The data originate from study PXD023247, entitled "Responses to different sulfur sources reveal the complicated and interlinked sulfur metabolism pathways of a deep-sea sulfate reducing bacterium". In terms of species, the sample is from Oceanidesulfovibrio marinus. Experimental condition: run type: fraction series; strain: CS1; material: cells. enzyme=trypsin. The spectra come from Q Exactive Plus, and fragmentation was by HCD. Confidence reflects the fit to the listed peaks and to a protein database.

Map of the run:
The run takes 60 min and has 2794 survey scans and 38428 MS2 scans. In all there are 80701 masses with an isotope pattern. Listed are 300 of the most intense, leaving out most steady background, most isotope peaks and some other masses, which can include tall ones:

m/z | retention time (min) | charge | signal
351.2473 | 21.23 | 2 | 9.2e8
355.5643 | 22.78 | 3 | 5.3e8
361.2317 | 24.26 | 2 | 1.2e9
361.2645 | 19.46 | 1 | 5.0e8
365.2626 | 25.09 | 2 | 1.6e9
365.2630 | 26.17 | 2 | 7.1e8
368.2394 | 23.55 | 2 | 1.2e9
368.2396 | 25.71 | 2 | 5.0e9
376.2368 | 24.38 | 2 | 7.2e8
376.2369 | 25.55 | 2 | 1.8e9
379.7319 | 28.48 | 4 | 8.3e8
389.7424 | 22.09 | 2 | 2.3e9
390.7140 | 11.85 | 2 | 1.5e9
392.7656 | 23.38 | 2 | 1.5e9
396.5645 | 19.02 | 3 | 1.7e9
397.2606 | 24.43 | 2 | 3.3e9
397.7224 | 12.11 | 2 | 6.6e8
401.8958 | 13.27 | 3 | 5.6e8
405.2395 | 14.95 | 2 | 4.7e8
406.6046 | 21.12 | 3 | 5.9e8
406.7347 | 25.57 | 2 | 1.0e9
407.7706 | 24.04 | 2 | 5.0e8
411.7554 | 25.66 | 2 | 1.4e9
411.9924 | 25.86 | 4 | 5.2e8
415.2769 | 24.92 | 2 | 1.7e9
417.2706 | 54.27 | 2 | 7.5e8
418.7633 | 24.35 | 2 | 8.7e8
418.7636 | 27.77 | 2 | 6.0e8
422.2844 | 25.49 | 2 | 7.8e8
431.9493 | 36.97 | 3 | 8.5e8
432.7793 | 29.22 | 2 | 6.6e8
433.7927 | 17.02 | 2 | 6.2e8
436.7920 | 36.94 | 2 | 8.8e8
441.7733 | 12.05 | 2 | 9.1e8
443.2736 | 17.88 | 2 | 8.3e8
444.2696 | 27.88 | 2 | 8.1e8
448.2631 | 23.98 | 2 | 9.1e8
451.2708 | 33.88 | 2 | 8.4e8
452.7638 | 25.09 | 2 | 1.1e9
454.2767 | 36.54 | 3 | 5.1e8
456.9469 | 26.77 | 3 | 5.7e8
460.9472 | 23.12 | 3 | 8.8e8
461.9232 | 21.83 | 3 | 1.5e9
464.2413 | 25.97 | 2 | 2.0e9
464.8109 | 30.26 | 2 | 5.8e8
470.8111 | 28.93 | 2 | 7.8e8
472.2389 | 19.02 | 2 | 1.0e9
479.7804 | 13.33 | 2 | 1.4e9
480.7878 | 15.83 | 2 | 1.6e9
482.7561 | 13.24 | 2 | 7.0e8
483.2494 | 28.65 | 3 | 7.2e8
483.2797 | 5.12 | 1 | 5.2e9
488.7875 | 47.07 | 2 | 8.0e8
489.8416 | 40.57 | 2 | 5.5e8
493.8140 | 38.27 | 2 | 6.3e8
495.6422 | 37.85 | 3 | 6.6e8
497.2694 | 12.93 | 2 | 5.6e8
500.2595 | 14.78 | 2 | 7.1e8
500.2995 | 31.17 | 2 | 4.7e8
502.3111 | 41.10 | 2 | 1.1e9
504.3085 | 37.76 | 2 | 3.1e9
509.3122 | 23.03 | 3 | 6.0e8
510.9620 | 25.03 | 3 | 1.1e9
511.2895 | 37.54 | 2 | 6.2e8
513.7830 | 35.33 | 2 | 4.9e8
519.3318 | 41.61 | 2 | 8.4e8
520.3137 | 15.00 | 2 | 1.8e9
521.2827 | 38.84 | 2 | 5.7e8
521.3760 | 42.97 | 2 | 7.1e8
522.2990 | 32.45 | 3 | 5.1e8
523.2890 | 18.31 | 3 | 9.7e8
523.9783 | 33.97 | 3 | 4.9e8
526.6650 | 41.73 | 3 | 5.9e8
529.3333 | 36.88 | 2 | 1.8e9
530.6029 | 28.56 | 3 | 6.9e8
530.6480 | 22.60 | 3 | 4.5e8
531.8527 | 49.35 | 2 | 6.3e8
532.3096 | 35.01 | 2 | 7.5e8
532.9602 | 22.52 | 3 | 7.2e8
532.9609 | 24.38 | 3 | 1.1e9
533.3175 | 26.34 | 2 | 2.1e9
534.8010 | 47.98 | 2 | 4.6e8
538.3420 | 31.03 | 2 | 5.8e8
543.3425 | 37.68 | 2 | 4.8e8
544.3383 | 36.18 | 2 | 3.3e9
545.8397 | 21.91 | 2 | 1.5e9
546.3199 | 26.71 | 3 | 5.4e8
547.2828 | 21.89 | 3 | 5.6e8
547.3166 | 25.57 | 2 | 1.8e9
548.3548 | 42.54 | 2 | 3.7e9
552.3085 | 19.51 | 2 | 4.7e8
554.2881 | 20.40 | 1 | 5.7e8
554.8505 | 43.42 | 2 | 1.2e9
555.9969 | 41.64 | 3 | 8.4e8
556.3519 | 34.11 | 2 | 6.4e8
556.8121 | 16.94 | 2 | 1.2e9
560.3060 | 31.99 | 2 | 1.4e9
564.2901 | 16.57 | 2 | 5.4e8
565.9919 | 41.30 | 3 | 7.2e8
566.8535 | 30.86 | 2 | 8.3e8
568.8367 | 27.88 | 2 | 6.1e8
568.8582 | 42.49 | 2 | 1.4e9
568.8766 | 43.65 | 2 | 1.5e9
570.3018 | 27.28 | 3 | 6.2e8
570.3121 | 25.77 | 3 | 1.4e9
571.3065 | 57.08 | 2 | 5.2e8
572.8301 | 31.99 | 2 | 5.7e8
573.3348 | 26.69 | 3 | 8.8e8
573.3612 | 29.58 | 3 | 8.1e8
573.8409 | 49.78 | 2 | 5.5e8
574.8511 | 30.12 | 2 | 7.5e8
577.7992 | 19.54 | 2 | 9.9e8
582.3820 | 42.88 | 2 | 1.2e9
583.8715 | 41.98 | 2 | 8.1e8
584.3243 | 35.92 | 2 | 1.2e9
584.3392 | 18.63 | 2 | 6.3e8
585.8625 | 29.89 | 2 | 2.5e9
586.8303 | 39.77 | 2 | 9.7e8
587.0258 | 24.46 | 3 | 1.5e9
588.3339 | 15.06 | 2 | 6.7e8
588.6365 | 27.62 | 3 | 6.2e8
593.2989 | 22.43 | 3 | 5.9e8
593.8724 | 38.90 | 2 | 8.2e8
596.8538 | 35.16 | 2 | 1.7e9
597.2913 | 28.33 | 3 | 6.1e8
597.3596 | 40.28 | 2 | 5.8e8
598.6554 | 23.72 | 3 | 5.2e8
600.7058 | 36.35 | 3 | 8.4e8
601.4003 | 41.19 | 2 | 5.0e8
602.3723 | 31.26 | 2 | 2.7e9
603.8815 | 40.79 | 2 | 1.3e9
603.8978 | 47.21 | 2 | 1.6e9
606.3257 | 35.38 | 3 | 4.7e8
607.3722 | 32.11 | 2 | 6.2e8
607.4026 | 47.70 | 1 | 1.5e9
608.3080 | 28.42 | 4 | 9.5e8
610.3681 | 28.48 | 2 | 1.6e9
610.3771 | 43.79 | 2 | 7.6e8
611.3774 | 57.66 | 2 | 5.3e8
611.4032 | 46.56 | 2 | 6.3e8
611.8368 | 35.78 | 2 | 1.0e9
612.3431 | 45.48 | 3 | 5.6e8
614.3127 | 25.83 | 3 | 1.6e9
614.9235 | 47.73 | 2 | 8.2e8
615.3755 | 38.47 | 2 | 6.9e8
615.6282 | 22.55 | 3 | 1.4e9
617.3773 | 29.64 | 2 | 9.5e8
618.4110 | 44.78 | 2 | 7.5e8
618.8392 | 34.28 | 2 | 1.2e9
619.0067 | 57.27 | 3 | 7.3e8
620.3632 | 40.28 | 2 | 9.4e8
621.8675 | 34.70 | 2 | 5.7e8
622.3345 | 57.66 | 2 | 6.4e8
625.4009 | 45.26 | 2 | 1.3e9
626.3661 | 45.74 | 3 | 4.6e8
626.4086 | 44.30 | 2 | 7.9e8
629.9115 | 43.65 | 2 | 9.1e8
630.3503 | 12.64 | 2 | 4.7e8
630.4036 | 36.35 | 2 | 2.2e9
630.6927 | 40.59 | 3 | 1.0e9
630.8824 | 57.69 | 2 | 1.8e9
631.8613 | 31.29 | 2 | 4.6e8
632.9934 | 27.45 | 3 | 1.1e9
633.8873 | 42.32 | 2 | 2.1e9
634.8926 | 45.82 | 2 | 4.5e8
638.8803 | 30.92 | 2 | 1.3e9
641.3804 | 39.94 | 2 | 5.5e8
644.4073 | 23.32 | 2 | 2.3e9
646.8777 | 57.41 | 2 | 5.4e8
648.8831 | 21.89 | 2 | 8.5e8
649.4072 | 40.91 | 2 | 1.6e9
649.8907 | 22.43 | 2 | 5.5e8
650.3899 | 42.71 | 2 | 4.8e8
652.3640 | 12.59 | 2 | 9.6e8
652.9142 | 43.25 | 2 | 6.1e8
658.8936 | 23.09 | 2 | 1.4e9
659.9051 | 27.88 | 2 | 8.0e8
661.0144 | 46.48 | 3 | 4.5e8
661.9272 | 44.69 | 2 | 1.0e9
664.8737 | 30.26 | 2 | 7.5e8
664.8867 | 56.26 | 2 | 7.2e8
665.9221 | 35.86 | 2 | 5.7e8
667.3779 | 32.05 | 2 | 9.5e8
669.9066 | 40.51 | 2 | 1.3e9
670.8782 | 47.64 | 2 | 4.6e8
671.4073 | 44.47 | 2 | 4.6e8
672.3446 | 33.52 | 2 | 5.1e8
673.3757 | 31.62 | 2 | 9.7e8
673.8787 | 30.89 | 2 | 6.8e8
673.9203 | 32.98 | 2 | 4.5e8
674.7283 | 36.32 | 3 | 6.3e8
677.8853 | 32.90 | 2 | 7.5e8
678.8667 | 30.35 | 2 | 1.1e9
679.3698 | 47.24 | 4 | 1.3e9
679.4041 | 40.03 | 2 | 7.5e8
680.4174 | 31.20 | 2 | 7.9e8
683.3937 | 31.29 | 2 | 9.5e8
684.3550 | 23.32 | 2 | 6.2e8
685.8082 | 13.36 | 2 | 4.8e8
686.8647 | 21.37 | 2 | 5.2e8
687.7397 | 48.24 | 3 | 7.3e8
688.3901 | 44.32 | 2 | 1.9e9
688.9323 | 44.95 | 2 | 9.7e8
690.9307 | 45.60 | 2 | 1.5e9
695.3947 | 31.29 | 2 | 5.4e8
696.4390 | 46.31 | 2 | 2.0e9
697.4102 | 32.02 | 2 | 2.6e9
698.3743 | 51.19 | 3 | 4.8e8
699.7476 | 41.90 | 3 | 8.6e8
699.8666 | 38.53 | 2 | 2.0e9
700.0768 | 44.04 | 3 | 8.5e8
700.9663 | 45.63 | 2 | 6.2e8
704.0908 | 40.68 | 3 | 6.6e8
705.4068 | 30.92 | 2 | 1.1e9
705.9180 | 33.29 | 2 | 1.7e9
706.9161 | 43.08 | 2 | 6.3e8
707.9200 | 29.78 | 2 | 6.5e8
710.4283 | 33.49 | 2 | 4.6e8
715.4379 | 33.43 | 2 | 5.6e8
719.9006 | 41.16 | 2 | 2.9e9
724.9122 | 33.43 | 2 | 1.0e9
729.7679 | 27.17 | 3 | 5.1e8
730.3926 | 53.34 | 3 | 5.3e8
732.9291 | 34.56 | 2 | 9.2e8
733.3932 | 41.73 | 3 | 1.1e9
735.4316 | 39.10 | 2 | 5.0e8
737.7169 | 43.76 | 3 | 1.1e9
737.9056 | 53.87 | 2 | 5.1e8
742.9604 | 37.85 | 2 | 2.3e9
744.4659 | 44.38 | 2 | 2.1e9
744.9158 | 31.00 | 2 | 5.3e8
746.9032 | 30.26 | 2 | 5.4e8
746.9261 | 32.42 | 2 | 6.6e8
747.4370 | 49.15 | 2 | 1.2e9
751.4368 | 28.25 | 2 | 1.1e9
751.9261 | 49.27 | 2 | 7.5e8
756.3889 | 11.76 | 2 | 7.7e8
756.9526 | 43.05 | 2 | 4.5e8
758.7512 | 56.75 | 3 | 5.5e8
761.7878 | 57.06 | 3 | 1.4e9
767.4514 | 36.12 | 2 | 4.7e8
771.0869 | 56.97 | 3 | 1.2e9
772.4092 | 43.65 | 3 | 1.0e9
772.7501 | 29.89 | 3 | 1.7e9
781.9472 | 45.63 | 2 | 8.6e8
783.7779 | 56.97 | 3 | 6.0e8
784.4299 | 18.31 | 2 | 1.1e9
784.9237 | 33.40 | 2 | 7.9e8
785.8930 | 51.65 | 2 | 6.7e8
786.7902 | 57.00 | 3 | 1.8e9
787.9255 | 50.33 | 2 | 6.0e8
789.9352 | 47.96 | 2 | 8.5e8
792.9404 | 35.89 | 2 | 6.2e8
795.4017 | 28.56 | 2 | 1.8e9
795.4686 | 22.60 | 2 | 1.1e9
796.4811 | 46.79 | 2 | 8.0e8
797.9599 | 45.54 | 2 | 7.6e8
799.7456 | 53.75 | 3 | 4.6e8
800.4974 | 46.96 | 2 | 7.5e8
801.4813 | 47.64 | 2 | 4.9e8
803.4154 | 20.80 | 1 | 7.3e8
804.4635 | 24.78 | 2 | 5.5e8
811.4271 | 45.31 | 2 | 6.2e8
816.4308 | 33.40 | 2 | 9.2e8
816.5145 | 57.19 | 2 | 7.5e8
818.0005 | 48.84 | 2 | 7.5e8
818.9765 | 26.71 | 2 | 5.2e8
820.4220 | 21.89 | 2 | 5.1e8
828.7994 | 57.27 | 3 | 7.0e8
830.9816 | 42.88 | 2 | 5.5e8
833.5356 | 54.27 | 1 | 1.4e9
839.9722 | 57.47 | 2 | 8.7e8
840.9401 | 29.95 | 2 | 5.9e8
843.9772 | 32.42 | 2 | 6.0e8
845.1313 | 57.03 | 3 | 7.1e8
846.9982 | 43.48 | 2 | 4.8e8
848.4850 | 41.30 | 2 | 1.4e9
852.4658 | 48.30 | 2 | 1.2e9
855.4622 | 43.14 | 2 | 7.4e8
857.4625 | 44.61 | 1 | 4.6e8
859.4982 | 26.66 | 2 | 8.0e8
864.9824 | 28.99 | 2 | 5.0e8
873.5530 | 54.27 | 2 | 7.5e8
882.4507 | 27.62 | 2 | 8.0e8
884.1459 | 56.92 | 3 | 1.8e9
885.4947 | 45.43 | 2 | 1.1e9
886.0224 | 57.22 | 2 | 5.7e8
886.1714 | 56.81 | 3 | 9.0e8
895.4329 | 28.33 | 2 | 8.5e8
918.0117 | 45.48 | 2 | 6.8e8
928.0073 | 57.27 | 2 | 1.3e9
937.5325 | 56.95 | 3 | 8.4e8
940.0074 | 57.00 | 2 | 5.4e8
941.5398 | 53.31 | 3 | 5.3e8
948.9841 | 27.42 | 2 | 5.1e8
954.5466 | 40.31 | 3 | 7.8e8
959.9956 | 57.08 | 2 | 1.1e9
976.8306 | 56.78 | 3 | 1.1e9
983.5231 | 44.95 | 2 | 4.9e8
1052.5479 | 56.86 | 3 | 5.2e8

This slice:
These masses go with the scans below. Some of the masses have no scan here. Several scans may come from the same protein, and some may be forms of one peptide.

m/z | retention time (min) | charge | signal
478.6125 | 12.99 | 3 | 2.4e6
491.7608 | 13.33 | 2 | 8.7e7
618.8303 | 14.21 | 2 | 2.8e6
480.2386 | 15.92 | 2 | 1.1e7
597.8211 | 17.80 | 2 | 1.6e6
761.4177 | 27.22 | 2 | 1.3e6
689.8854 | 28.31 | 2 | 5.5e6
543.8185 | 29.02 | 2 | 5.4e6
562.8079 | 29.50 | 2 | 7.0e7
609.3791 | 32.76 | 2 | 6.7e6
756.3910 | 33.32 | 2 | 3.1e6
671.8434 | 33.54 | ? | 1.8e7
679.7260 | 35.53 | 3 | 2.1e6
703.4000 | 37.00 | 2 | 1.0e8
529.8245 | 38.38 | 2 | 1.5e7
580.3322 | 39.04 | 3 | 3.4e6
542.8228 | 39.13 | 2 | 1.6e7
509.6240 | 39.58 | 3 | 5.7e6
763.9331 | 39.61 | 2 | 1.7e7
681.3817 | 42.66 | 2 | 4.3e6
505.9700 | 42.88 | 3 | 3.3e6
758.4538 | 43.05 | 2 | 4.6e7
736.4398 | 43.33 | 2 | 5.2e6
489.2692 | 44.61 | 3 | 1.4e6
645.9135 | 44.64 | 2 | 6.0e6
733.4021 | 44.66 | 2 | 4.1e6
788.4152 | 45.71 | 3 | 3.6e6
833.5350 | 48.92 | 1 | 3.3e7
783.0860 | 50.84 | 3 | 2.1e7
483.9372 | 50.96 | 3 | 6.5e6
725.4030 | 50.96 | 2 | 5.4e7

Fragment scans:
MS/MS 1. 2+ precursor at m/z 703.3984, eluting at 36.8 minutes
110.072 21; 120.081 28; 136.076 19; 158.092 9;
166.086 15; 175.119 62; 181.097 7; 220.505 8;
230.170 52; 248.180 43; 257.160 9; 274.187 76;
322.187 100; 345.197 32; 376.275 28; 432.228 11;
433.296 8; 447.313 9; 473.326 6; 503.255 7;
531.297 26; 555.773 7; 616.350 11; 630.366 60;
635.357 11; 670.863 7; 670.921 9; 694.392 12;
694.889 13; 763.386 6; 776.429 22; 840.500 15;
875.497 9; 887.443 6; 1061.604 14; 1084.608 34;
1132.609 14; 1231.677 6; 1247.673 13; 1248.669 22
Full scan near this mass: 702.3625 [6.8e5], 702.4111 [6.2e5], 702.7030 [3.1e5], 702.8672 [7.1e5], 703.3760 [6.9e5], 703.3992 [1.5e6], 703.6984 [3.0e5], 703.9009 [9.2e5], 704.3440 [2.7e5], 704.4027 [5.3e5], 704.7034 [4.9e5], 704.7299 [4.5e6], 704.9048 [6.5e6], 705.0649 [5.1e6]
Rank 1: (+229.16)-DSVVPIYEVR [confident]
Peak assignments:
ion	m/z
imm Y	136.076
y1-17	158.092
y1	175.119
whole tag	230.170
y2-17	257.160
y2	274.187
b1	345.197
b2	432.228
b3	531.297
b4	630.366
precursor-18^2	694.392
precursor-17^2	694.889
y6	776.429
b6	840.500
y7	875.497
y9	1061.604
b8	1132.609
b9	1231.677

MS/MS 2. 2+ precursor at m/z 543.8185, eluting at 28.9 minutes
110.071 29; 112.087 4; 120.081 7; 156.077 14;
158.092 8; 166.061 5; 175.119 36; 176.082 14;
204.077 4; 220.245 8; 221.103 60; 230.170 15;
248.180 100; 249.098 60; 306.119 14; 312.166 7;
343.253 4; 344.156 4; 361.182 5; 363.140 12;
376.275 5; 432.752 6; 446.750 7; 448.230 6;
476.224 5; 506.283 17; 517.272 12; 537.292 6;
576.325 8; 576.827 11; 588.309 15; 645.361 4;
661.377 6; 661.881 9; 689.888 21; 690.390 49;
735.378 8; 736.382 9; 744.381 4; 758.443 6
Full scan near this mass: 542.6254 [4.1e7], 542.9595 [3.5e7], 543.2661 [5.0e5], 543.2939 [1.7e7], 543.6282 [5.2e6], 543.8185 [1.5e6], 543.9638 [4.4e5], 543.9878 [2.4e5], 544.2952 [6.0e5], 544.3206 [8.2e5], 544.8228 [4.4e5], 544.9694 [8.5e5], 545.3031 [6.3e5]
Rank 1: (+229.16)-LC(+57.02)AALPGR [fairly confident]
Peak assignments:
ion	m/z
imm R-17	112.087
y1-17	158.092
y1	175.119
whole tag	230.170
y3-17	312.166
b1	343.253
b4	645.361
y7	744.381
b5	758.443

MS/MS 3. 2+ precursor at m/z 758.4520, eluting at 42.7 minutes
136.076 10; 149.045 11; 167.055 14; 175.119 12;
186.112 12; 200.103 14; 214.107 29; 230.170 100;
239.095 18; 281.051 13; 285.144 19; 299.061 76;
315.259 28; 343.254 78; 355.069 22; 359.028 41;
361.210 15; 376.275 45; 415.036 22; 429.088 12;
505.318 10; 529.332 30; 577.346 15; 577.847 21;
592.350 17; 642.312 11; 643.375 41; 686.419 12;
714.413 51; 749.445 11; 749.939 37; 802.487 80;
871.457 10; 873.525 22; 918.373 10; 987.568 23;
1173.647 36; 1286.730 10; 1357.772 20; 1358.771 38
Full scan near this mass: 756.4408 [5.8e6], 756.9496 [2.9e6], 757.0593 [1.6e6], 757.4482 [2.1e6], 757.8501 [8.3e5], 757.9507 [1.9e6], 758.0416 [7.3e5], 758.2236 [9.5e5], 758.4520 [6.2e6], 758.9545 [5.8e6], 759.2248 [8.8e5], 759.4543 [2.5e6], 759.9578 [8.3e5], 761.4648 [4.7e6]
Rank 1: (+229.16)-LWNAPLSEK(+229.16) [confident]
Peak assignments:
ion	m/z
whole tag	230.170
a1	315.259
b1	343.254
y1	376.275
y2	505.318
b2	529.332
y3	592.350
b3	643.375
a4	686.419
b4	714.413
precursor-18^2	749.445
precursor-17^2	749.939
y5	802.487
y6	873.525
y7	987.568
y8	1173.647

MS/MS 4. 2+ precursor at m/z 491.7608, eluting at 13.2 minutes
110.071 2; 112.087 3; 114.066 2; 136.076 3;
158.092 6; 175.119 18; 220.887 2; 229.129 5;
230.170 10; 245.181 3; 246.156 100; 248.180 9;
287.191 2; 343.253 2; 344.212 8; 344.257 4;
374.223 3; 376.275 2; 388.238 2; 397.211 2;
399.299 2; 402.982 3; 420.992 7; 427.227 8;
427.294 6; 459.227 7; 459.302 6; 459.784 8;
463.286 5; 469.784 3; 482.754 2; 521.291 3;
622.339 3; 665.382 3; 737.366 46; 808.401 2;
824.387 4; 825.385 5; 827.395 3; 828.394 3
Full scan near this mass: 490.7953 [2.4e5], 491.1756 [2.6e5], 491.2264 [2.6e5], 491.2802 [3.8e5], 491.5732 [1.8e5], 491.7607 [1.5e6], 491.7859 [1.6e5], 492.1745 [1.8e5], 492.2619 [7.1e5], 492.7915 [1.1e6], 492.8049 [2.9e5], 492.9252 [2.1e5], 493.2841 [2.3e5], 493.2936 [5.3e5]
Rank 1: (+229.16)-GSFTDAR [fairly confident]
Peak assignments:
ion	m/z
imm R-17	112.087
y1-17	158.092
y1	175.119
y2-17	229.129
whole tag	230.170
y2	246.156
b1	287.191
b2	374.223
precursor-18^2	482.754
b3	521.291
b4	622.339
b5	737.366
b6	808.401

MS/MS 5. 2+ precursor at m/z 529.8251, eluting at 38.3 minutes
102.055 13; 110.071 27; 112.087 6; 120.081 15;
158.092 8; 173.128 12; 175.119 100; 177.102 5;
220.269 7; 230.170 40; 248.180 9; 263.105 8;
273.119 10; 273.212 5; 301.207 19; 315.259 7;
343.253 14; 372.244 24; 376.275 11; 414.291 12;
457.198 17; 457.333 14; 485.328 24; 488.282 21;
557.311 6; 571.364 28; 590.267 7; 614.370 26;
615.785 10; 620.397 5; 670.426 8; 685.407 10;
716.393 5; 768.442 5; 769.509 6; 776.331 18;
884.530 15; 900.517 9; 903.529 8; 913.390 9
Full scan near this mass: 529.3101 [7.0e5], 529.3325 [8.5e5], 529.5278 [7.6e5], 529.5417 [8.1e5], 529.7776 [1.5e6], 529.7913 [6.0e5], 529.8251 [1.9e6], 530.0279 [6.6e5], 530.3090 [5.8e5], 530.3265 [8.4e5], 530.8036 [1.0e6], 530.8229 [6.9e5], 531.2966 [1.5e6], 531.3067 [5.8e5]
Rank 1: (+229.16)-LLDVVDR [confident]
Peak assignments:
ion	m/z
imm R-17	112.087
y1-17	158.092
y1	175.119
whole tag	230.170
y2-17	273.119
a1	315.259
b1	343.253
y4	488.282
b3	571.364
b4	670.426
y6	716.393
b5	769.509
b6	884.530
Further peaks fit a co-eluting peptide: (+229.16)-AALEATVGFLHGEHYDR/4 at m/z 529.53, with b2 372.244, b3 485.328, y4 590.267, b4 614.370, b5 685.407, y6 776.331, y7 913.390

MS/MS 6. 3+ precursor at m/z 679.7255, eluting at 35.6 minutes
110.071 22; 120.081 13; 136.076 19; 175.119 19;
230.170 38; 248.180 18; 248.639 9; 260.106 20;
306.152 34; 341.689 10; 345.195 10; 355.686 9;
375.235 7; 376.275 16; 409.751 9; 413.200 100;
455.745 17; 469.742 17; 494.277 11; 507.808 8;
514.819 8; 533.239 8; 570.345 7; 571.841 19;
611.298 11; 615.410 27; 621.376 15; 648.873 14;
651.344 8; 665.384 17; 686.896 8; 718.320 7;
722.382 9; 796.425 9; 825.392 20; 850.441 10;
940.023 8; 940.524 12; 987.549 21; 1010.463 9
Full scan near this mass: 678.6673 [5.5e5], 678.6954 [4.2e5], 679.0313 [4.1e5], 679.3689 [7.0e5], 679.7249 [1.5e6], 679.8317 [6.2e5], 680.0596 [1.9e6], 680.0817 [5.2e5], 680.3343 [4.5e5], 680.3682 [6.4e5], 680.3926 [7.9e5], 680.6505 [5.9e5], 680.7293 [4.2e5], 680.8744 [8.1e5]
Rank 1: (+229.16)-AC(+57.02)K(+229.16)PINVMGMTK(+229.16) [confident]
Peak assignments:
ion	m/z
whole tag	230.170
y1	376.275
b3^2	409.751
b5^2	514.819
b6^2	571.841
b7^2	621.376
y4	665.384
b8^2	686.896
y5	796.425

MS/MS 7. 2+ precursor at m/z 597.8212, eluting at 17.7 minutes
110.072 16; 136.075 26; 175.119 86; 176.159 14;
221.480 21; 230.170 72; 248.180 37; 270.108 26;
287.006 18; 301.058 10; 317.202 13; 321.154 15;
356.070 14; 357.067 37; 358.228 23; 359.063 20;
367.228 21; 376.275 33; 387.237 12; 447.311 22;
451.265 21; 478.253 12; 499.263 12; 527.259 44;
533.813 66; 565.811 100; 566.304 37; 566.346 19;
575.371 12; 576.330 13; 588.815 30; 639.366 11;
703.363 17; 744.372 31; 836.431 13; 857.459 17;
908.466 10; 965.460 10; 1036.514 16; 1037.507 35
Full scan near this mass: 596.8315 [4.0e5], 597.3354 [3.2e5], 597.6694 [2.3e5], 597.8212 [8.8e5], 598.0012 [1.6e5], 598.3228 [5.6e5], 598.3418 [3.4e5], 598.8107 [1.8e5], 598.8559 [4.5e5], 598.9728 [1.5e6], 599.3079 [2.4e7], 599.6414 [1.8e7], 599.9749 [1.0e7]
Rank 1: (+229.16)-SGPGSELYR [confident]
Peak assignments:
ion	m/z
imm Y	136.075
y1	175.119
whole tag	230.170
b1	317.202
y2-17	321.154
y3	451.265
precursor-18^2	588.815
b6	744.372
b7	857.459

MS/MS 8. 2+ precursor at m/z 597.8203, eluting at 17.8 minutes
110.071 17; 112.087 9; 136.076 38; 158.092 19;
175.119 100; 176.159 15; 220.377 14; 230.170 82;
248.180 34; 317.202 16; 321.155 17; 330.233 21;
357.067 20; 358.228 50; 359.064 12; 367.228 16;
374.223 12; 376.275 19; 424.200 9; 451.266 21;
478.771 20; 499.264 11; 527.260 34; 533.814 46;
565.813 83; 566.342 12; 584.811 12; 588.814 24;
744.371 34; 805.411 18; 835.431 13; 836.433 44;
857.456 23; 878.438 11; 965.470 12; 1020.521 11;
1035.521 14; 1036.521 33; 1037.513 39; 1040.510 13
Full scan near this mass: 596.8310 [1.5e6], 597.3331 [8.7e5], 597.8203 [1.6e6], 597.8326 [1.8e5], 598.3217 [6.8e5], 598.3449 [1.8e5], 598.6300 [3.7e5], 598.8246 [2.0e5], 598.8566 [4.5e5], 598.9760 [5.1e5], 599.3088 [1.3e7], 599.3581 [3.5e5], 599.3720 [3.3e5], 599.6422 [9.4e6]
Same precursor as scan 7 and at about the same time. The peaks in common include scan 7's b1, b6, b7, y1 and y3.
Rank 1: (+229.16)-SGPGSELYR [confident]
Peak assignments:
ion	m/z
imm R-17	112.087
imm Y	136.076
y1-17	158.092
y1	175.119
whole tag	230.170
b1	317.202
y2-17	321.155
b2	374.223
y3	451.266
precursor-18^2	588.814
b6	744.371
b7	857.456
y8	878.438
b8	1020.521

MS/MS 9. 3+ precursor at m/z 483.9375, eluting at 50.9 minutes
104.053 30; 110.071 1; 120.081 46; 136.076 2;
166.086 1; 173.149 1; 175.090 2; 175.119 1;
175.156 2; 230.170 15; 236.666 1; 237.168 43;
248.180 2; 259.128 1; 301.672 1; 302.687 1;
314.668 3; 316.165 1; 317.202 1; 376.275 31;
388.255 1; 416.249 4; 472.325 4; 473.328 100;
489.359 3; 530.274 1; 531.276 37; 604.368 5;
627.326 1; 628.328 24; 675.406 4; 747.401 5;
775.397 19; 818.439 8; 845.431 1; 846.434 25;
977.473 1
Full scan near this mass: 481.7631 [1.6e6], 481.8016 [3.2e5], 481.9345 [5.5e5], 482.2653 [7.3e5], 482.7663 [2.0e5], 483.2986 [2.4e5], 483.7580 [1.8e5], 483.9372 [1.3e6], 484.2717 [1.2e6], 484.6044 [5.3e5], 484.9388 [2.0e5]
Rank 1: (+229.16)-WDPFAMPK(+229.16) [confident]
Peak assignments:
ion	m/z
imm M	104.053
imm F	120.081
whole tag	230.170
y2^2	237.168
y3^2	302.687
internal-PFA	316.165
y1	376.275
a1	388.255
b1	416.249
y2	473.328
b2	531.276
y3	604.368
b3	628.328
y4	675.406
a4	747.401
b4	775.397
a5	818.439
b5	846.434
b6	977.473

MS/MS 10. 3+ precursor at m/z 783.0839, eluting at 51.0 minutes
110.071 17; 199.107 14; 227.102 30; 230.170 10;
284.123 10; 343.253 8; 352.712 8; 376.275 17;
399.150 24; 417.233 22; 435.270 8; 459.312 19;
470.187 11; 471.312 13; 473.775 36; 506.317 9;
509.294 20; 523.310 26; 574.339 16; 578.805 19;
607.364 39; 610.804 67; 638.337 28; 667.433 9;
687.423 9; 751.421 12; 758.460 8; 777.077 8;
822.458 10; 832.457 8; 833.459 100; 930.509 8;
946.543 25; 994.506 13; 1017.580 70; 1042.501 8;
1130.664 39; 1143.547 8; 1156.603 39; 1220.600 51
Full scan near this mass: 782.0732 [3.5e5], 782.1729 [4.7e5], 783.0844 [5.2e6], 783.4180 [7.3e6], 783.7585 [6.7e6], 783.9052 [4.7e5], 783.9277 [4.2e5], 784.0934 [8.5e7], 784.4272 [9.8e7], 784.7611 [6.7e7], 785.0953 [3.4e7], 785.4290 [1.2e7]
Rank 1: (+229.16)-AGIPVIEGTHTYTPMDIFR [fairly confident]
Peak assignments:
ion	m/z
imm H	110.071
whole tag	230.170
y3	435.270
b3	471.312
b5	667.433
precursor-18^3	777.077
y8	1042.501
y9	1143.547

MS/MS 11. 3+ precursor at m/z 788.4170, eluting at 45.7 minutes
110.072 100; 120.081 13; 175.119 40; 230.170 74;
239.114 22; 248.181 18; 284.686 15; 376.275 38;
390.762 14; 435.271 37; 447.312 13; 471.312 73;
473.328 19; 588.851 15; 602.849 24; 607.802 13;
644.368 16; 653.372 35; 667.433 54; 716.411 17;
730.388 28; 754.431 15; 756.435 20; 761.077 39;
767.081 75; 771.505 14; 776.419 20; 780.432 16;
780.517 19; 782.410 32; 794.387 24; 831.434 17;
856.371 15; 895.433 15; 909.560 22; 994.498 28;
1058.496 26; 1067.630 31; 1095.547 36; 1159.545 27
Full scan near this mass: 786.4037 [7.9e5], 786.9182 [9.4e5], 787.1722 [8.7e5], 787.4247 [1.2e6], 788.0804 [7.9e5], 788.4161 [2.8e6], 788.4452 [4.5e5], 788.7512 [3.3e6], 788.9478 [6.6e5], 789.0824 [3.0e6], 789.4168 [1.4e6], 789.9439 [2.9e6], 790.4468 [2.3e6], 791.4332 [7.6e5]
Relative to scan 10, this peptide measures about 16.00 Da heavier. Shared peaks include scan 10's b3, b5 and y3. Moved by the same mass: scan 10's y8 to 1058.496, y9 to 1159.545.
Rank 1: (+229.16)-AGIPVIEGTHTYTPM(+15.99)DIFR [confident]
Peak assignments:
ion	m/z
imm H	110.072
imm F	120.081
y1	175.119
whole tag	230.170
internal-TH	239.114
y3	435.271
b3	471.312
b10^2	602.849
b11-18^2	644.368
b11^2	653.372
b5	667.433
y6-64	730.388
precursor-64^3	767.081
b13-18^2	776.419
b6	780.517
precursor-18^3	782.410
y6	794.387
y7-64	831.434
y7	895.433
b7	909.560
y17-18^2	994.498
y8	1058.496
b9	1067.630
y9-64	1095.547
y9	1159.545

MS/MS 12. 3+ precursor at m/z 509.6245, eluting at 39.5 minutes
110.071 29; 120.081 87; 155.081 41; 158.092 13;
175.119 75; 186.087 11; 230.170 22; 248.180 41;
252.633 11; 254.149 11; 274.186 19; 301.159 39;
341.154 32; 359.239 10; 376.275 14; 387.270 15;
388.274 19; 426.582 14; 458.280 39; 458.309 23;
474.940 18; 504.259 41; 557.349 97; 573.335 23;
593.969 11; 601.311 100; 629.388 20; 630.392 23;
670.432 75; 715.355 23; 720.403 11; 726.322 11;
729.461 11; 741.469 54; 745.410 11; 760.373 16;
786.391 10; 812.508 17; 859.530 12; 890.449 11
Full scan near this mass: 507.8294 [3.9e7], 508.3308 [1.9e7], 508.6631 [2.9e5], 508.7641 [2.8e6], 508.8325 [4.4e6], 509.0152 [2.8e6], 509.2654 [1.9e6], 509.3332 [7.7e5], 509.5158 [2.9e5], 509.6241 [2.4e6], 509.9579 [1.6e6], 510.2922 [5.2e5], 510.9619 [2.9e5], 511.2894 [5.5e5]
Rank 1: (+229.16)-IDVIAANPPTMR [confident]
Peak assignments:
ion	m/z
y1-17	158.092
y1	175.119
internal-AN	186.087
whole tag	230.170
y4^2	252.633
y5^2	301.159
b2	458.280
y4	504.259
b3	557.349
y5	601.311
b4	670.432
y6	715.355
b5	741.469
y7	786.391
b6	812.508

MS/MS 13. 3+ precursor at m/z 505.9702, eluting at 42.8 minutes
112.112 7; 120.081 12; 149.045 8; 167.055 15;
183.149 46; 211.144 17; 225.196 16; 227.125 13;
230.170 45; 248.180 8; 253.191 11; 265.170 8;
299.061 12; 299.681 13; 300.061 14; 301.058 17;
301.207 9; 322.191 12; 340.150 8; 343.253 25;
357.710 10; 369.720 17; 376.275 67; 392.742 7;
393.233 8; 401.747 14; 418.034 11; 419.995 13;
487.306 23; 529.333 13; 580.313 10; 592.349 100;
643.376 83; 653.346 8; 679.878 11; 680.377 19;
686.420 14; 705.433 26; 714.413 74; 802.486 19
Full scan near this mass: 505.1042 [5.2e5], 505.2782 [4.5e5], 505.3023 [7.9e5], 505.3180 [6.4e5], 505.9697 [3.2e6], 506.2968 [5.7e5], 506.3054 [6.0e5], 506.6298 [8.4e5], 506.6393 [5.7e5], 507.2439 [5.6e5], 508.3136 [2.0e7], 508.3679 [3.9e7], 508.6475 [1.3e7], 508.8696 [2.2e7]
Same neutral mass as scan 3, in a different charge state and at about the same time. Recurring here: scan 3's b1, b2, b3, b4, y1, y3 and y5.
Rank 1: (+229.16)-LWNAPLSEK(+229.16) [confident]
Peak assignments:
ion	m/z
internal-PL-28	183.149
internal-PL	211.144
whole tag	230.170
b1	343.253
y1	376.275
y5-18^2	392.742
y5-17^2	393.233
y5^2	401.747
y2-18	487.306
b2	529.333
y3	592.349
b3	643.376
a4	686.420
y4	705.433
b4	714.413
y5	802.486

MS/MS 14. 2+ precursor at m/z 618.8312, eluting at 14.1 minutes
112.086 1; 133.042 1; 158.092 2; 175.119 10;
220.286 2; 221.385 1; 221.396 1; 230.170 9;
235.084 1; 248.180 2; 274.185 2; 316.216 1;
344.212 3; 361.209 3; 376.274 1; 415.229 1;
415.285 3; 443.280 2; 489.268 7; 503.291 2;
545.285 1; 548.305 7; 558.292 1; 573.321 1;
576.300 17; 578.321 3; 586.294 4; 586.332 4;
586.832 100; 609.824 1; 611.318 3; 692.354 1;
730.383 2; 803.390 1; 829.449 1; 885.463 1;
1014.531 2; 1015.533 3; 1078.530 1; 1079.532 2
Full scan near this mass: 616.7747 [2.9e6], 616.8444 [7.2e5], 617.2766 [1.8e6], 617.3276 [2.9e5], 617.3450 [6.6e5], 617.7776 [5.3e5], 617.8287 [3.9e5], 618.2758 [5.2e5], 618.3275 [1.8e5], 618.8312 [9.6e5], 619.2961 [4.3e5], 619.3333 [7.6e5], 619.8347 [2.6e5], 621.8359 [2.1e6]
Rank 1: (+229.16)-NVGM(+15.99)SASGLR [fairly confident]
Peak assignments:
ion	m/z
imm R-17	112.086
y1-17	158.092
y1	175.119
whole tag	230.170
a1	316.216
b1	344.212
y4-17	415.229
a2	415.285
b2	443.280
y5	503.291
precursor-64^2	586.832
precursor-18^2	609.824
y8-64	730.383
y9-64	829.449
b8-64	885.463

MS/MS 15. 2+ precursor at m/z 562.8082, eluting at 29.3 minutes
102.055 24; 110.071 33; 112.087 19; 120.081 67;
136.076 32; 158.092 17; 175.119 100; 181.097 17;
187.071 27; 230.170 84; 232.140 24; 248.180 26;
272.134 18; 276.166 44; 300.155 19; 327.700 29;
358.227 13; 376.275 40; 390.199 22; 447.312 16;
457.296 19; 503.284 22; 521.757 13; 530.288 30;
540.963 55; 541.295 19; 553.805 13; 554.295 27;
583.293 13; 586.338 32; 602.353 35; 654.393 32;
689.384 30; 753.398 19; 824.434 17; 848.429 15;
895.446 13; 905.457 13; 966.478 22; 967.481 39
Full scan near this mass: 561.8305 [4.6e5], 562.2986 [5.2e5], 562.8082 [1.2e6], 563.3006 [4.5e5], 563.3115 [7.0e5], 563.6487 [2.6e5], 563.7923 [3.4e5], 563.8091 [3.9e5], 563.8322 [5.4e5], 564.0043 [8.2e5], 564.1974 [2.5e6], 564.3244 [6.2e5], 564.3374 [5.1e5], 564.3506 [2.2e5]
Rank 1: (+229.16)-C(+57.02)LVSFNR [confident]
Peak assignments:
ion	m/z
imm R-17	112.087
imm F	120.081
y1-17	158.092
y1	175.119
whole tag	230.170
y2-17	272.134
b1	390.199
b2	503.284
precursor-18^2	553.805
precursor-17^2	554.295
b3	602.353
b4	689.384

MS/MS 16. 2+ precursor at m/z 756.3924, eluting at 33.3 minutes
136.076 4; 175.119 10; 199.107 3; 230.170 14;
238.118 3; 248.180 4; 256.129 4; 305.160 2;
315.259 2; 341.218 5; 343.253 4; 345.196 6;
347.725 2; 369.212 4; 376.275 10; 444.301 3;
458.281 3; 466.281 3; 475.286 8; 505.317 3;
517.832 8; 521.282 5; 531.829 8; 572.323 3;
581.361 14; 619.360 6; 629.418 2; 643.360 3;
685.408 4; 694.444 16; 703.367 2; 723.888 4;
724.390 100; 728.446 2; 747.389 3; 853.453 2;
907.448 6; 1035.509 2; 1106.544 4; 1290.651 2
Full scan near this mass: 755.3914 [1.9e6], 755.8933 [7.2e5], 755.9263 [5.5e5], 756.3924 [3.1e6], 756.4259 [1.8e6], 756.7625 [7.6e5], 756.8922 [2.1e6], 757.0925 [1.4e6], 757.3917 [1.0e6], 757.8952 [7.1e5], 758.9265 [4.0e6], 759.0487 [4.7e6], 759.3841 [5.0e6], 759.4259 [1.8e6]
Rank 1: (+229.16)-DLSAM(+15.99)VEAGAFR [fairly confident]
Peak assignments:
ion	m/z
y1	175.119
whole tag	230.170
y2-17	305.160
b1	345.196
b2	458.281
y5	521.282
precursor-64^2	724.390
precursor-18^2	747.389

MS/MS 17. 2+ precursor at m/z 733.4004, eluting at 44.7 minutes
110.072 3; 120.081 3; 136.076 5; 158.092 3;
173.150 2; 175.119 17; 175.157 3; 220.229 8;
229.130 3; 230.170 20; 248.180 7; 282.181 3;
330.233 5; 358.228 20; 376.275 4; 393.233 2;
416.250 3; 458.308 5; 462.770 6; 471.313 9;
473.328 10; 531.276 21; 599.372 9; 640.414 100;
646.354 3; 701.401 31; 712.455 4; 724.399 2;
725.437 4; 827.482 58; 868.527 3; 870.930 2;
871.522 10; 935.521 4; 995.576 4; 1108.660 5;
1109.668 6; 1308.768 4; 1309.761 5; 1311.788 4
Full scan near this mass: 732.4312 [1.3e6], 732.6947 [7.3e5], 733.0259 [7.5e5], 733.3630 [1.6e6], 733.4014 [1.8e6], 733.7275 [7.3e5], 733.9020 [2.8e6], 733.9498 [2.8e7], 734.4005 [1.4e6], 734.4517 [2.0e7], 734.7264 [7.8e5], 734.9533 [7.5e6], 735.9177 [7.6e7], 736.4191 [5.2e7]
Relative to scan 9, the neutral mass is about 16.00 Da heavier. Recurring here: that scan's b1, b2, y1 and y2.
Rank 1: (+229.16)-WDPFAM(+15.99)PK(+229.16) [fairly confident]
Peak assignments:
ion	m/z
imm F	120.081
whole tag	230.170
y1	376.275
b1	416.250
y2	473.328
b2	531.276
precursor-64^2	701.401
precursor-18^2	724.399
y6-64	871.522
y6	935.521
Further peaks fit a co-eluting peptide: (+229.16)-QLQLDPALIAR/2 at m/z 733.95, with y1 175.119, b2 471.313, b3 599.372, y6 640.414, b4 712.455, b5 827.482, y8 868.527, b7 995.576, b8 1108.660, y10 1109.668

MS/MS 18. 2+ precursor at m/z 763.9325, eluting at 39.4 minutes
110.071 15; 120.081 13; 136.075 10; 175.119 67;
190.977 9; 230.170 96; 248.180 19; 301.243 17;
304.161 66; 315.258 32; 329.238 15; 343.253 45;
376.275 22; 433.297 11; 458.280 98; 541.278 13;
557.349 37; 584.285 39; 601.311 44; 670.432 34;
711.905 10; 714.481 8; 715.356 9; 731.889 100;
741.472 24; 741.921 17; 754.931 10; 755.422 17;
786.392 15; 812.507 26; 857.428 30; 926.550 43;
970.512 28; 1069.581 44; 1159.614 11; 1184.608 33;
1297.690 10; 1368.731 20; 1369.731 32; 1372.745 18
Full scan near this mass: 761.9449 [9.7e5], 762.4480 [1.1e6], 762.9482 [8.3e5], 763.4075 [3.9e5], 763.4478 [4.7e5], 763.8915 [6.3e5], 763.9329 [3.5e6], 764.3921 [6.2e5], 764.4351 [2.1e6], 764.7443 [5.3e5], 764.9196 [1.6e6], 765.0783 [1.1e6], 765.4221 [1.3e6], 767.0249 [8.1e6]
The same neutral mass as scan 12, in a different charge state and at about the same time. Recurring here: that scan's b3, b4, b5, b6, y1, y5, y6 and y7.
Rank 1: (+229.16)-IDVIAANPPTMR [confident]
Peak assignments:
ion	m/z
y1	175.119
whole tag	230.170
a1	315.258
b1	343.253
b2	458.280
b3	557.349
y5-17	584.285
y5	601.311
b4	670.432
y6	715.356
b5	741.472
precursor-18^2	754.931
precursor-17^2	755.422
y7	786.392
b6	812.507
y8	857.428
b7	926.550
y9	970.512
y10	1069.581
y11	1184.608

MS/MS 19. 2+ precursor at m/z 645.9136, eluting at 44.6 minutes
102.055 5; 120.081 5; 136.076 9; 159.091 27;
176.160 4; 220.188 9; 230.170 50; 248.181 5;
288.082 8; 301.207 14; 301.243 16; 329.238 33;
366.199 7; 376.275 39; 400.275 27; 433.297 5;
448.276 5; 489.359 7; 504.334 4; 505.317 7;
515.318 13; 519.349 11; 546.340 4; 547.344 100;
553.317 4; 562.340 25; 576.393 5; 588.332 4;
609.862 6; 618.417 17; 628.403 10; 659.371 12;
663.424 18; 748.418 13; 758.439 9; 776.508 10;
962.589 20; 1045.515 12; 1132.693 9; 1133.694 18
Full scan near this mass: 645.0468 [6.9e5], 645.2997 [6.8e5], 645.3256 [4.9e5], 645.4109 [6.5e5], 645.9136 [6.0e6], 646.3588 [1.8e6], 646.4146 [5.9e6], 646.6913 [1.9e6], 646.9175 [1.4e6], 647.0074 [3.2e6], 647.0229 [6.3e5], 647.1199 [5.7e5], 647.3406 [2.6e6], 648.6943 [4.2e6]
Rank 1: (+229.16)-VWISSIK(+229.16) [confident]
Peak assignments:
ion	m/z
imm W	159.091
whole tag	230.170
a1	301.243
b1	329.238
y1	376.275
y2	489.359
b2	515.318
y3	576.393
b3	628.403
y4	663.424
y5	776.508
y6	962.589

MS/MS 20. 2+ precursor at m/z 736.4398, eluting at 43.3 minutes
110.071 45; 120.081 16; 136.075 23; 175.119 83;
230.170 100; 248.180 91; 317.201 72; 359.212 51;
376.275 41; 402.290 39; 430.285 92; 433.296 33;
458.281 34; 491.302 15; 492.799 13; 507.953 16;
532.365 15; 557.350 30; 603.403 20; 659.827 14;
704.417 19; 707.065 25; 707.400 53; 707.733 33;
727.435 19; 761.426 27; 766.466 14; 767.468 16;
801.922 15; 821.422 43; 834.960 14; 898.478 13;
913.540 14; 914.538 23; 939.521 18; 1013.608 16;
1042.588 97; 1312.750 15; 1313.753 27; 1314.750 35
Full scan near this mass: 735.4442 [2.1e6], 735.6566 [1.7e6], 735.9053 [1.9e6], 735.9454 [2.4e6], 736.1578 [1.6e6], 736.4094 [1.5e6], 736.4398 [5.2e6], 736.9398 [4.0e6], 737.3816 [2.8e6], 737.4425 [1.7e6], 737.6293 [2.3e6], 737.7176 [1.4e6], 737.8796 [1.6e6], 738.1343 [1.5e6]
Rank 1: (+229.16)-SIPVSSLAALER [fairly confident]
Peak assignments:
ion	m/z
y1	175.119
whole tag	230.170
b1	317.201
a2	402.290
b2	430.285
precursor-18^2	727.435
y10	1042.588

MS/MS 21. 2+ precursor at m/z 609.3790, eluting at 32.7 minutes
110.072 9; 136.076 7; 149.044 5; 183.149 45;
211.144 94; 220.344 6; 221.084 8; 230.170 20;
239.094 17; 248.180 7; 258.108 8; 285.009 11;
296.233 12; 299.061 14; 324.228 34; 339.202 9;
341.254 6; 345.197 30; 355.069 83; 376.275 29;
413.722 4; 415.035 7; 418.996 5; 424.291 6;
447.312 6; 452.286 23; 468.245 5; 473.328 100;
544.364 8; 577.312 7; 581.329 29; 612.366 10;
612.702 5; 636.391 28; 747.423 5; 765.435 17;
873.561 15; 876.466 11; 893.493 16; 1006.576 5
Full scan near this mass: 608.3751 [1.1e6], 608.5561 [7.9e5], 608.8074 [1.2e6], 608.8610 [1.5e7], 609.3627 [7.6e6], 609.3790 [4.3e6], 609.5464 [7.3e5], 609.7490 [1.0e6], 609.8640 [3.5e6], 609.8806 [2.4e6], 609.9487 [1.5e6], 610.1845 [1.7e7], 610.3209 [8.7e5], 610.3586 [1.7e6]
Rank 1: (+229.16)-DAEILAK(+229.16) [tentative]
Peak assignments:
ion	m/z
whole tag	230.170
b1	345.197
y1	376.275
y2	447.312
y6	873.561

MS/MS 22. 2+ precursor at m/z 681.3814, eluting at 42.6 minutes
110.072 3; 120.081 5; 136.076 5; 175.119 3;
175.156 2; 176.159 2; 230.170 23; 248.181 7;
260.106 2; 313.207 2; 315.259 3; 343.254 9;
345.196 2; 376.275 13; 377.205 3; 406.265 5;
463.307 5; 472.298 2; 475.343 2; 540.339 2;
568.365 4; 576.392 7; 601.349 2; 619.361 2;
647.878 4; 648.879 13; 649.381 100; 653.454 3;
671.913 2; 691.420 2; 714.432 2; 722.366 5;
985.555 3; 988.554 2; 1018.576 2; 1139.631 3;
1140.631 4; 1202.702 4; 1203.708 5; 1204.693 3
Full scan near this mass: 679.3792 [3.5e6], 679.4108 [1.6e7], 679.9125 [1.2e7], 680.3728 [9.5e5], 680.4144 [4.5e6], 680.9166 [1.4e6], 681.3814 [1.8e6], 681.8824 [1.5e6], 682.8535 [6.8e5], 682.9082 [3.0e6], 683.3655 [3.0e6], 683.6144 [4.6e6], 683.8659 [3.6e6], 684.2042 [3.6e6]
Rank 1: (+229.16)-M(+15.99)FFDISK(+229.16) [fairly confident]
Peak assignments:
ion	m/z
imm F	120.081
whole tag	230.170
y1	376.275
b1	377.205
y2	463.307
y3	576.392
precursor-64^2	649.381
y4	691.420
b4-64	722.366
y6	985.555

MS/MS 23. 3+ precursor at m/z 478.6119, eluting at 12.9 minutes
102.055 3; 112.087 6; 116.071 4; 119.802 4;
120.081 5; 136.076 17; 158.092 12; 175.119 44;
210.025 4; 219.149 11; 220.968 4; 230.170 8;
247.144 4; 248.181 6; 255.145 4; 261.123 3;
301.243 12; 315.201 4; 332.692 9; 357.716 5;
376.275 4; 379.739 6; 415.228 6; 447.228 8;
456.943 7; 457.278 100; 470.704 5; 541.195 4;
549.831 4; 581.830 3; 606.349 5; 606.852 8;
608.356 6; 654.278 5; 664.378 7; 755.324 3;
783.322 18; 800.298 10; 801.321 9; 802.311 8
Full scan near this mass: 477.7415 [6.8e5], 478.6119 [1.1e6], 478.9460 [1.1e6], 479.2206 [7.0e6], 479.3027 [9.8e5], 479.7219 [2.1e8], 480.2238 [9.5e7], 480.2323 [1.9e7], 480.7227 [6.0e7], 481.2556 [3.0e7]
Rank 1: (+229.16)-VM(+15.99)AEEK(+229.16)PR [tentative]
Peak assignments:
ion	m/z
imm E	102.055
imm R-17	112.087
y1-17	158.092
y1	175.119
whole tag	230.170
y2-17	255.145
a1	301.243
y4^2	379.739
precursor-64^3	457.278
b6^2	581.830

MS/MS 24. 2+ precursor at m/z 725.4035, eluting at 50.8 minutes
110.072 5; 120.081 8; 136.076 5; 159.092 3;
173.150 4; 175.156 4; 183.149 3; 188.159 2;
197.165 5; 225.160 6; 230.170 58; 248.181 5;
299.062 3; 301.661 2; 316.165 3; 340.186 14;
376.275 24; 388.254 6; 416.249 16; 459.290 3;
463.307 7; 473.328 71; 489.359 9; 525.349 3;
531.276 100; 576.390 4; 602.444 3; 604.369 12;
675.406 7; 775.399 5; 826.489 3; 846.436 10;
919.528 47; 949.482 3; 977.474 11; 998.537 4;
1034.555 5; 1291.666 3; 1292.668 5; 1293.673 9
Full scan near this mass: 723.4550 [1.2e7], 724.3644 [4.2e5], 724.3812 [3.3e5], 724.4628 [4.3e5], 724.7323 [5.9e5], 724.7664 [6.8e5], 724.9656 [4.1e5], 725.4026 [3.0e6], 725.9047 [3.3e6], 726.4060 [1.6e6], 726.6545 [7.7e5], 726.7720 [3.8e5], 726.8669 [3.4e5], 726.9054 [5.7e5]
The same neutral mass as scan 9, at another charge and at about the same time. Recurring here: scan 9's b2, b4, b5, b6, y1, y2, y3 and y4.
Rank 1: (+229.16)-WDPFAMPK(+229.16) [confident]
Peak assignments:
ion	m/z
imm F	120.081
imm W	159.092
whole tag	230.170
internal-PFA	316.165
y1	376.275
a1	388.254
b1	416.249
y2	473.328
b2	531.276
y3	604.369
y4	675.406
b4	775.399
b5	846.436
y6	919.528
a6	949.482
b6	977.474
y7	1034.555

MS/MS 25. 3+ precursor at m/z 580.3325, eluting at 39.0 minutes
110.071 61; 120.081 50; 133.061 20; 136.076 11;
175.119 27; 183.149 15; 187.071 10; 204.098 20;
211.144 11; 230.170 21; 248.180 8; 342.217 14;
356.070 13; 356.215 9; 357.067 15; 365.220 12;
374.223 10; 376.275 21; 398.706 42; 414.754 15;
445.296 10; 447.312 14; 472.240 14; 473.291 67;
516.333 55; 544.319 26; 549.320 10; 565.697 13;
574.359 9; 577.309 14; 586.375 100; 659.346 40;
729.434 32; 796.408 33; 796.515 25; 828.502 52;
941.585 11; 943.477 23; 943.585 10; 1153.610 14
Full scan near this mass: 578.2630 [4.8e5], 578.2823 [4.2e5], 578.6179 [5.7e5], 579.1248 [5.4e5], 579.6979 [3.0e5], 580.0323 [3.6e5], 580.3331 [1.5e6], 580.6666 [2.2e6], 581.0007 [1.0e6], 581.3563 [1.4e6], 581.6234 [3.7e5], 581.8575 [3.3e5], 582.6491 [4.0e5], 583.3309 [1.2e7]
Rank 1: (+229.16)-GSVIPLFHDQIQR [confident]
Peak assignments:
ion	m/z
imm H	110.071
imm F	120.081
y1	175.119
internal-IP-28	183.149
internal-IP	211.144
whole tag	230.170
b2-18	356.215
b2	374.223
y6^2	398.706
a3	445.296
y7^2	472.240
b3	473.291
y4	544.319
y9^2	577.309
b4	586.375
y5	659.346
y6	796.408
b6	796.515
y7	943.477
b7	943.585
y9	1153.610

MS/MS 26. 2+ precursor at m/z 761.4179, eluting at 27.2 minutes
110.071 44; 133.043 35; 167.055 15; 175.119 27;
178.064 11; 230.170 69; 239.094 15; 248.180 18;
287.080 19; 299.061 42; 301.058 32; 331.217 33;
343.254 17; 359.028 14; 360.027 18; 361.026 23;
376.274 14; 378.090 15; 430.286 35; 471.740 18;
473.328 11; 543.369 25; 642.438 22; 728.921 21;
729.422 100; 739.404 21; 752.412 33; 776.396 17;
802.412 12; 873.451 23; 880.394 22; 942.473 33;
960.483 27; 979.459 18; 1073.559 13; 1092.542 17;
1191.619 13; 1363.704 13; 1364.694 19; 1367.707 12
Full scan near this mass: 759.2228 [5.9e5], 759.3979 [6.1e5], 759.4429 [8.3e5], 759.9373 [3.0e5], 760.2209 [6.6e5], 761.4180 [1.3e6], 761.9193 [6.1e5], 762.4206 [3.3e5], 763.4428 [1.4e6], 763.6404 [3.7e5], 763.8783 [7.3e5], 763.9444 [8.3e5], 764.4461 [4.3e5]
Rank 1: (+229.16)-TVLVTGGTGSMGGR [fairly confident]
Peak assignments:
ion	m/z
y1	175.119
whole tag	230.170
b1	331.217
b2	430.286
b3	543.369
b4	642.438
precursor-18^2	752.412
y10	880.394
y11	979.459
y12	1092.542
y13	1191.619

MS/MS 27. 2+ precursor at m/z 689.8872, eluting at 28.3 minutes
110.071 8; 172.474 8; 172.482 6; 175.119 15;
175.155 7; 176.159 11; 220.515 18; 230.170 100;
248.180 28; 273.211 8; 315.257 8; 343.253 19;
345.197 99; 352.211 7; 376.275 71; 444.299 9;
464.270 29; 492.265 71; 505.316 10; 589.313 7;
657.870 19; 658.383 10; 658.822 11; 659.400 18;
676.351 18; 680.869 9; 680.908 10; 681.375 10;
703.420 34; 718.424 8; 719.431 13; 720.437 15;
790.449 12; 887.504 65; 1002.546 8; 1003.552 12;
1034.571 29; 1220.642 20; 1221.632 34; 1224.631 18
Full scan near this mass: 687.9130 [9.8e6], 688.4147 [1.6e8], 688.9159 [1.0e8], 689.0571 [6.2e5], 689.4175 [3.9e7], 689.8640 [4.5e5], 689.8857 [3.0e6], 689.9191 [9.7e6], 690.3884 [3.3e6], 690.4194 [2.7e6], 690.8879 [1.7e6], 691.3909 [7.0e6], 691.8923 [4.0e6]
Rank 1: (+229.16)-DFPSPTEK(+229.16) [confident]
Peak assignments:
ion	m/z
whole tag	230.170
b1	345.197
y4^2	352.211
y1	376.275
a2	464.270
b2	492.265
y2	505.316
b3	589.313
b4	676.351
precursor-18^2	680.869
precursor-17^2	681.375
y4	703.420
y5	790.449
y6	887.504
y7	1034.571

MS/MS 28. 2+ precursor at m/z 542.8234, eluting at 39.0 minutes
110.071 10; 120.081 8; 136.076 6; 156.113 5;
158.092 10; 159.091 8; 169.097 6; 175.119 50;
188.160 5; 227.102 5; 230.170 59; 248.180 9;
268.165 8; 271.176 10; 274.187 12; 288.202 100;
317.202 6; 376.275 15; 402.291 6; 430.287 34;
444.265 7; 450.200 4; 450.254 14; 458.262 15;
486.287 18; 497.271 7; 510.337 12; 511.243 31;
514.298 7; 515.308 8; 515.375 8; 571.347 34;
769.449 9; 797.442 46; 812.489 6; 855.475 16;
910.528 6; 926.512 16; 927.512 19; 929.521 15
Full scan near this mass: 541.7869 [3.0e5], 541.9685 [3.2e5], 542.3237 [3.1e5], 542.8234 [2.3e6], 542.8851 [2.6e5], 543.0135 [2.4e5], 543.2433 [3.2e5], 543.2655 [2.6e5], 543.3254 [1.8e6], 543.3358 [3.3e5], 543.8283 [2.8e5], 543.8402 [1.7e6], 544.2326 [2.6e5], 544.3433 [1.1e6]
Rank 1: (+229.16)-PMLPELR [fairly confident]
Peak assignments:
ion	m/z
y1-17	158.092
y1	175.119
internal-PE	227.102
whole tag	230.170
y2-17	271.176
y2	288.202
b2	458.262
y4-17	497.271
y4	514.298
b3	571.347
a5	769.449
b5	797.442
b6	910.528

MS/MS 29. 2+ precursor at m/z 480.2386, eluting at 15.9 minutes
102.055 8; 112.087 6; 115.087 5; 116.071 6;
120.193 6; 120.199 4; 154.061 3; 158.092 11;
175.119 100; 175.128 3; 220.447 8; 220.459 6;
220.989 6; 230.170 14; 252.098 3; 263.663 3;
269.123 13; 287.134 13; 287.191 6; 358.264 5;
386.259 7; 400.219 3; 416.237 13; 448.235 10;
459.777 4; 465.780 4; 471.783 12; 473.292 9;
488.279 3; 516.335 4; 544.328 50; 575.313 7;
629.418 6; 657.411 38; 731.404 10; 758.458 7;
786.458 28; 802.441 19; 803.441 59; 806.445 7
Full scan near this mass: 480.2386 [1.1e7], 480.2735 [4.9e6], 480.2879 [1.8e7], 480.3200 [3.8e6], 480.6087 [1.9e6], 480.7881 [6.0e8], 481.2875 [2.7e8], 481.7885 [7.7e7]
Rank 1: no peptide assigned

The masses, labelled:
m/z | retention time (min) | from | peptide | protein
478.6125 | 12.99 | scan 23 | (+229.16)-VM(+15.99)AEEK(+229.16)PR (only a guess) | Sigma-54-dependent Fis family transcriptional regulator (A0ABX6NMZ3), if the peptide is right
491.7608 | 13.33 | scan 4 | (+229.16)-GSFTDAR | Sigma-54-dependent Fis family transcriptional regulator (A0ABX6NMZ3)
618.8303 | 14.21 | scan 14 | (+229.16)-NVGM(+15.99)SASGLR | PAS domain S-box-containing protein/diguanylate cyclase (GGDEF) domain-containing protein (A0A6P1ZHG2)
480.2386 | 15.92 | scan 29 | unknown | -
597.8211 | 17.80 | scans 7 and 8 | (+229.16)-SGPGSELYR | Efflux RND transporter permease subunit (A0ABX6NFZ6)
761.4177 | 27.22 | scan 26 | (+229.16)-TVLVTGGTGSMGGR | NAD-dependent epimerase/dehydratase family protein (A0ABX6NAL7)
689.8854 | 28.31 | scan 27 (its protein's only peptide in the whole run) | (+229.16)-DFPSPTEK(+229.16) | Cardiolipin synthase N-terminal domain-containing protein (A0A6P1ZJI0) (rests on one peptide)
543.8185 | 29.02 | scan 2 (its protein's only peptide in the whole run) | (+229.16)-LC(+57.02)AALPGR | hisA (rests on one peptide)
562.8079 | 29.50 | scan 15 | (+229.16)-C(+57.02)LVSFNR | CGGC domain-containing protein (A0A6P1ZGI5)
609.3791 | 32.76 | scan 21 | (+229.16)-DAEILAK(+229.16) (only a guess) | Sigma-54-dependent Fis family transcriptional regulator (A0ABX6NMZ3), if the peptide is right
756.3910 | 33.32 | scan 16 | (+229.16)-DLSAM(+15.99)VEAGAFR | Sigma-54-dependent Fis family transcriptional regulator (A0ABX6NMZ3)
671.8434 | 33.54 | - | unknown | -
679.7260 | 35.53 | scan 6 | (+229.16)-AC(+57.02)K(+229.16)PINVMGMTK(+229.16) | NAD-dependent epimerase/dehydratase family protein (A0ABX6NAL7)
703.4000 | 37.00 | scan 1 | (+229.16)-DSVVPIYEVR | NAD-dependent epimerase/dehydratase family protein (A0ABX6NAL7)
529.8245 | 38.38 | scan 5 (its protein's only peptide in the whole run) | (+229.16)-LLDVVDR | DNA-binding transcriptional regulator (A0ABX6NA97) (rests on one peptide)
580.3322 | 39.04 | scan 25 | (+229.16)-GSVIPLFHDQIQR | NAD-dependent epimerase/dehydratase family protein (A0ABX6NAL7)
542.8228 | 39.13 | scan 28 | (+229.16)-PMLPELR | NAD-dependent epimerase/dehydratase family protein (A0ABX6NAL7)
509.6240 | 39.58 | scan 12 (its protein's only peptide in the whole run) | (+229.16)-IDVIAANPPTMR | Uncharacterized protein (A0ABX6ND38) (rests on one peptide)
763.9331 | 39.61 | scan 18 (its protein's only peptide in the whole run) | (+229.16)-IDVIAANPPTMR | Uncharacterized protein (A0ABX6ND38) (rests on one peptide)
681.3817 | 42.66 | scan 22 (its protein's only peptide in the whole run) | (+229.16)-M(+15.99)FFDISK(+229.16) | Cupin domain-containing protein (A0A6P1ZFU3) (rests on one peptide)
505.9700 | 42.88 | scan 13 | (+229.16)-LWNAPLSEK(+229.16) | CGGC domain-containing protein (A0A6P1ZGI5)
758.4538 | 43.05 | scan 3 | (+229.16)-LWNAPLSEK(+229.16) | CGGC domain-containing protein (A0A6P1ZGI5)
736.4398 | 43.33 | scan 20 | (+229.16)-SIPVSSLAALER | Efflux RND transporter permease subunit (A0ABX6NFZ6)
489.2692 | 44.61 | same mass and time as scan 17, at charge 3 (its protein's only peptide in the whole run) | (+229.16)-WDPFAM(+15.99)PK(+229.16) | Uncharacterized protein (A0A6P1ZCB0) (rests on one peptide)
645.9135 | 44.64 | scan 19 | (+229.16)-VWISSIK(+229.16) | PAS domain S-box-containing protein/diguanylate cyclase (GGDEF) domain-containing protein (A0A6P1ZHG2)
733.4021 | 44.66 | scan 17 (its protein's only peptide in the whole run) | (+229.16)-WDPFAM(+15.99)PK(+229.16) | Uncharacterized protein (A0A6P1ZCB0) (rests on one peptide)
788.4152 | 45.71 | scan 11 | (+229.16)-AGIPVIEGTHTYTPM(+15.99)DIFR | CGGC domain-containing protein (A0A6P1ZGI5)
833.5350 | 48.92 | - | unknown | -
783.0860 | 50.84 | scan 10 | (+229.16)-AGIPVIEGTHTYTPMDIFR | CGGC domain-containing protein (A0A6P1ZGI5)
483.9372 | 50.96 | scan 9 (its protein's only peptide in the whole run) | (+229.16)-WDPFAMPK(+229.16) | Uncharacterized protein (A0A6P1ZCB0) (rests on one peptide)
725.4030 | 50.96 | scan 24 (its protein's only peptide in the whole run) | (+229.16)-WDPFAMPK(+229.16) | Uncharacterized protein (A0A6P1ZCB0) (rests on one peptide)

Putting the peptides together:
- Scans 1, 6, 25, 26 and 28: 5 peptides of NAD-dependent epimerase/dehydratase family protein (E8L03_01300, A0ABX6NAL7). These scans cover residues 7-20, 147-158, 190-202, 299-305 and 323-332 of its 342 residues.
- Scans 3, 10, 11, 13 and 15: 3 peptides of CGGC domain-containing protein (DQK91_17580, A0A6P1ZGI5). These scans cover residues 23-29, 67-75 and 103-121 of its 121 residues.
- Scans 4 and 16: 2 peptides of Sigma-54-dependent Fis family transcriptional regulator (E8L03_20155, A0ABX6NMZ3). These scans cover residues 226-232 and 294-305 of its 488 residues. Scans 21 and 23 may belong here too.
- Scans 7, 8 and 20: 2 peptides of Efflux RND transporter permease subunit (E8L03_08480, A0ABX6NFZ6). These scans cover residues 794-805 and 1000-1008 of its 1060 residues.
- Scans 14 and 19: 2 peptides of PAS domain S-box-containing protein/diguanylate cyclase (GGDEF) domain-containing protein (DQK91_08495, A0A6P1ZHG2). These scans cover residues 139-148 and 166-172 of its 776 residues.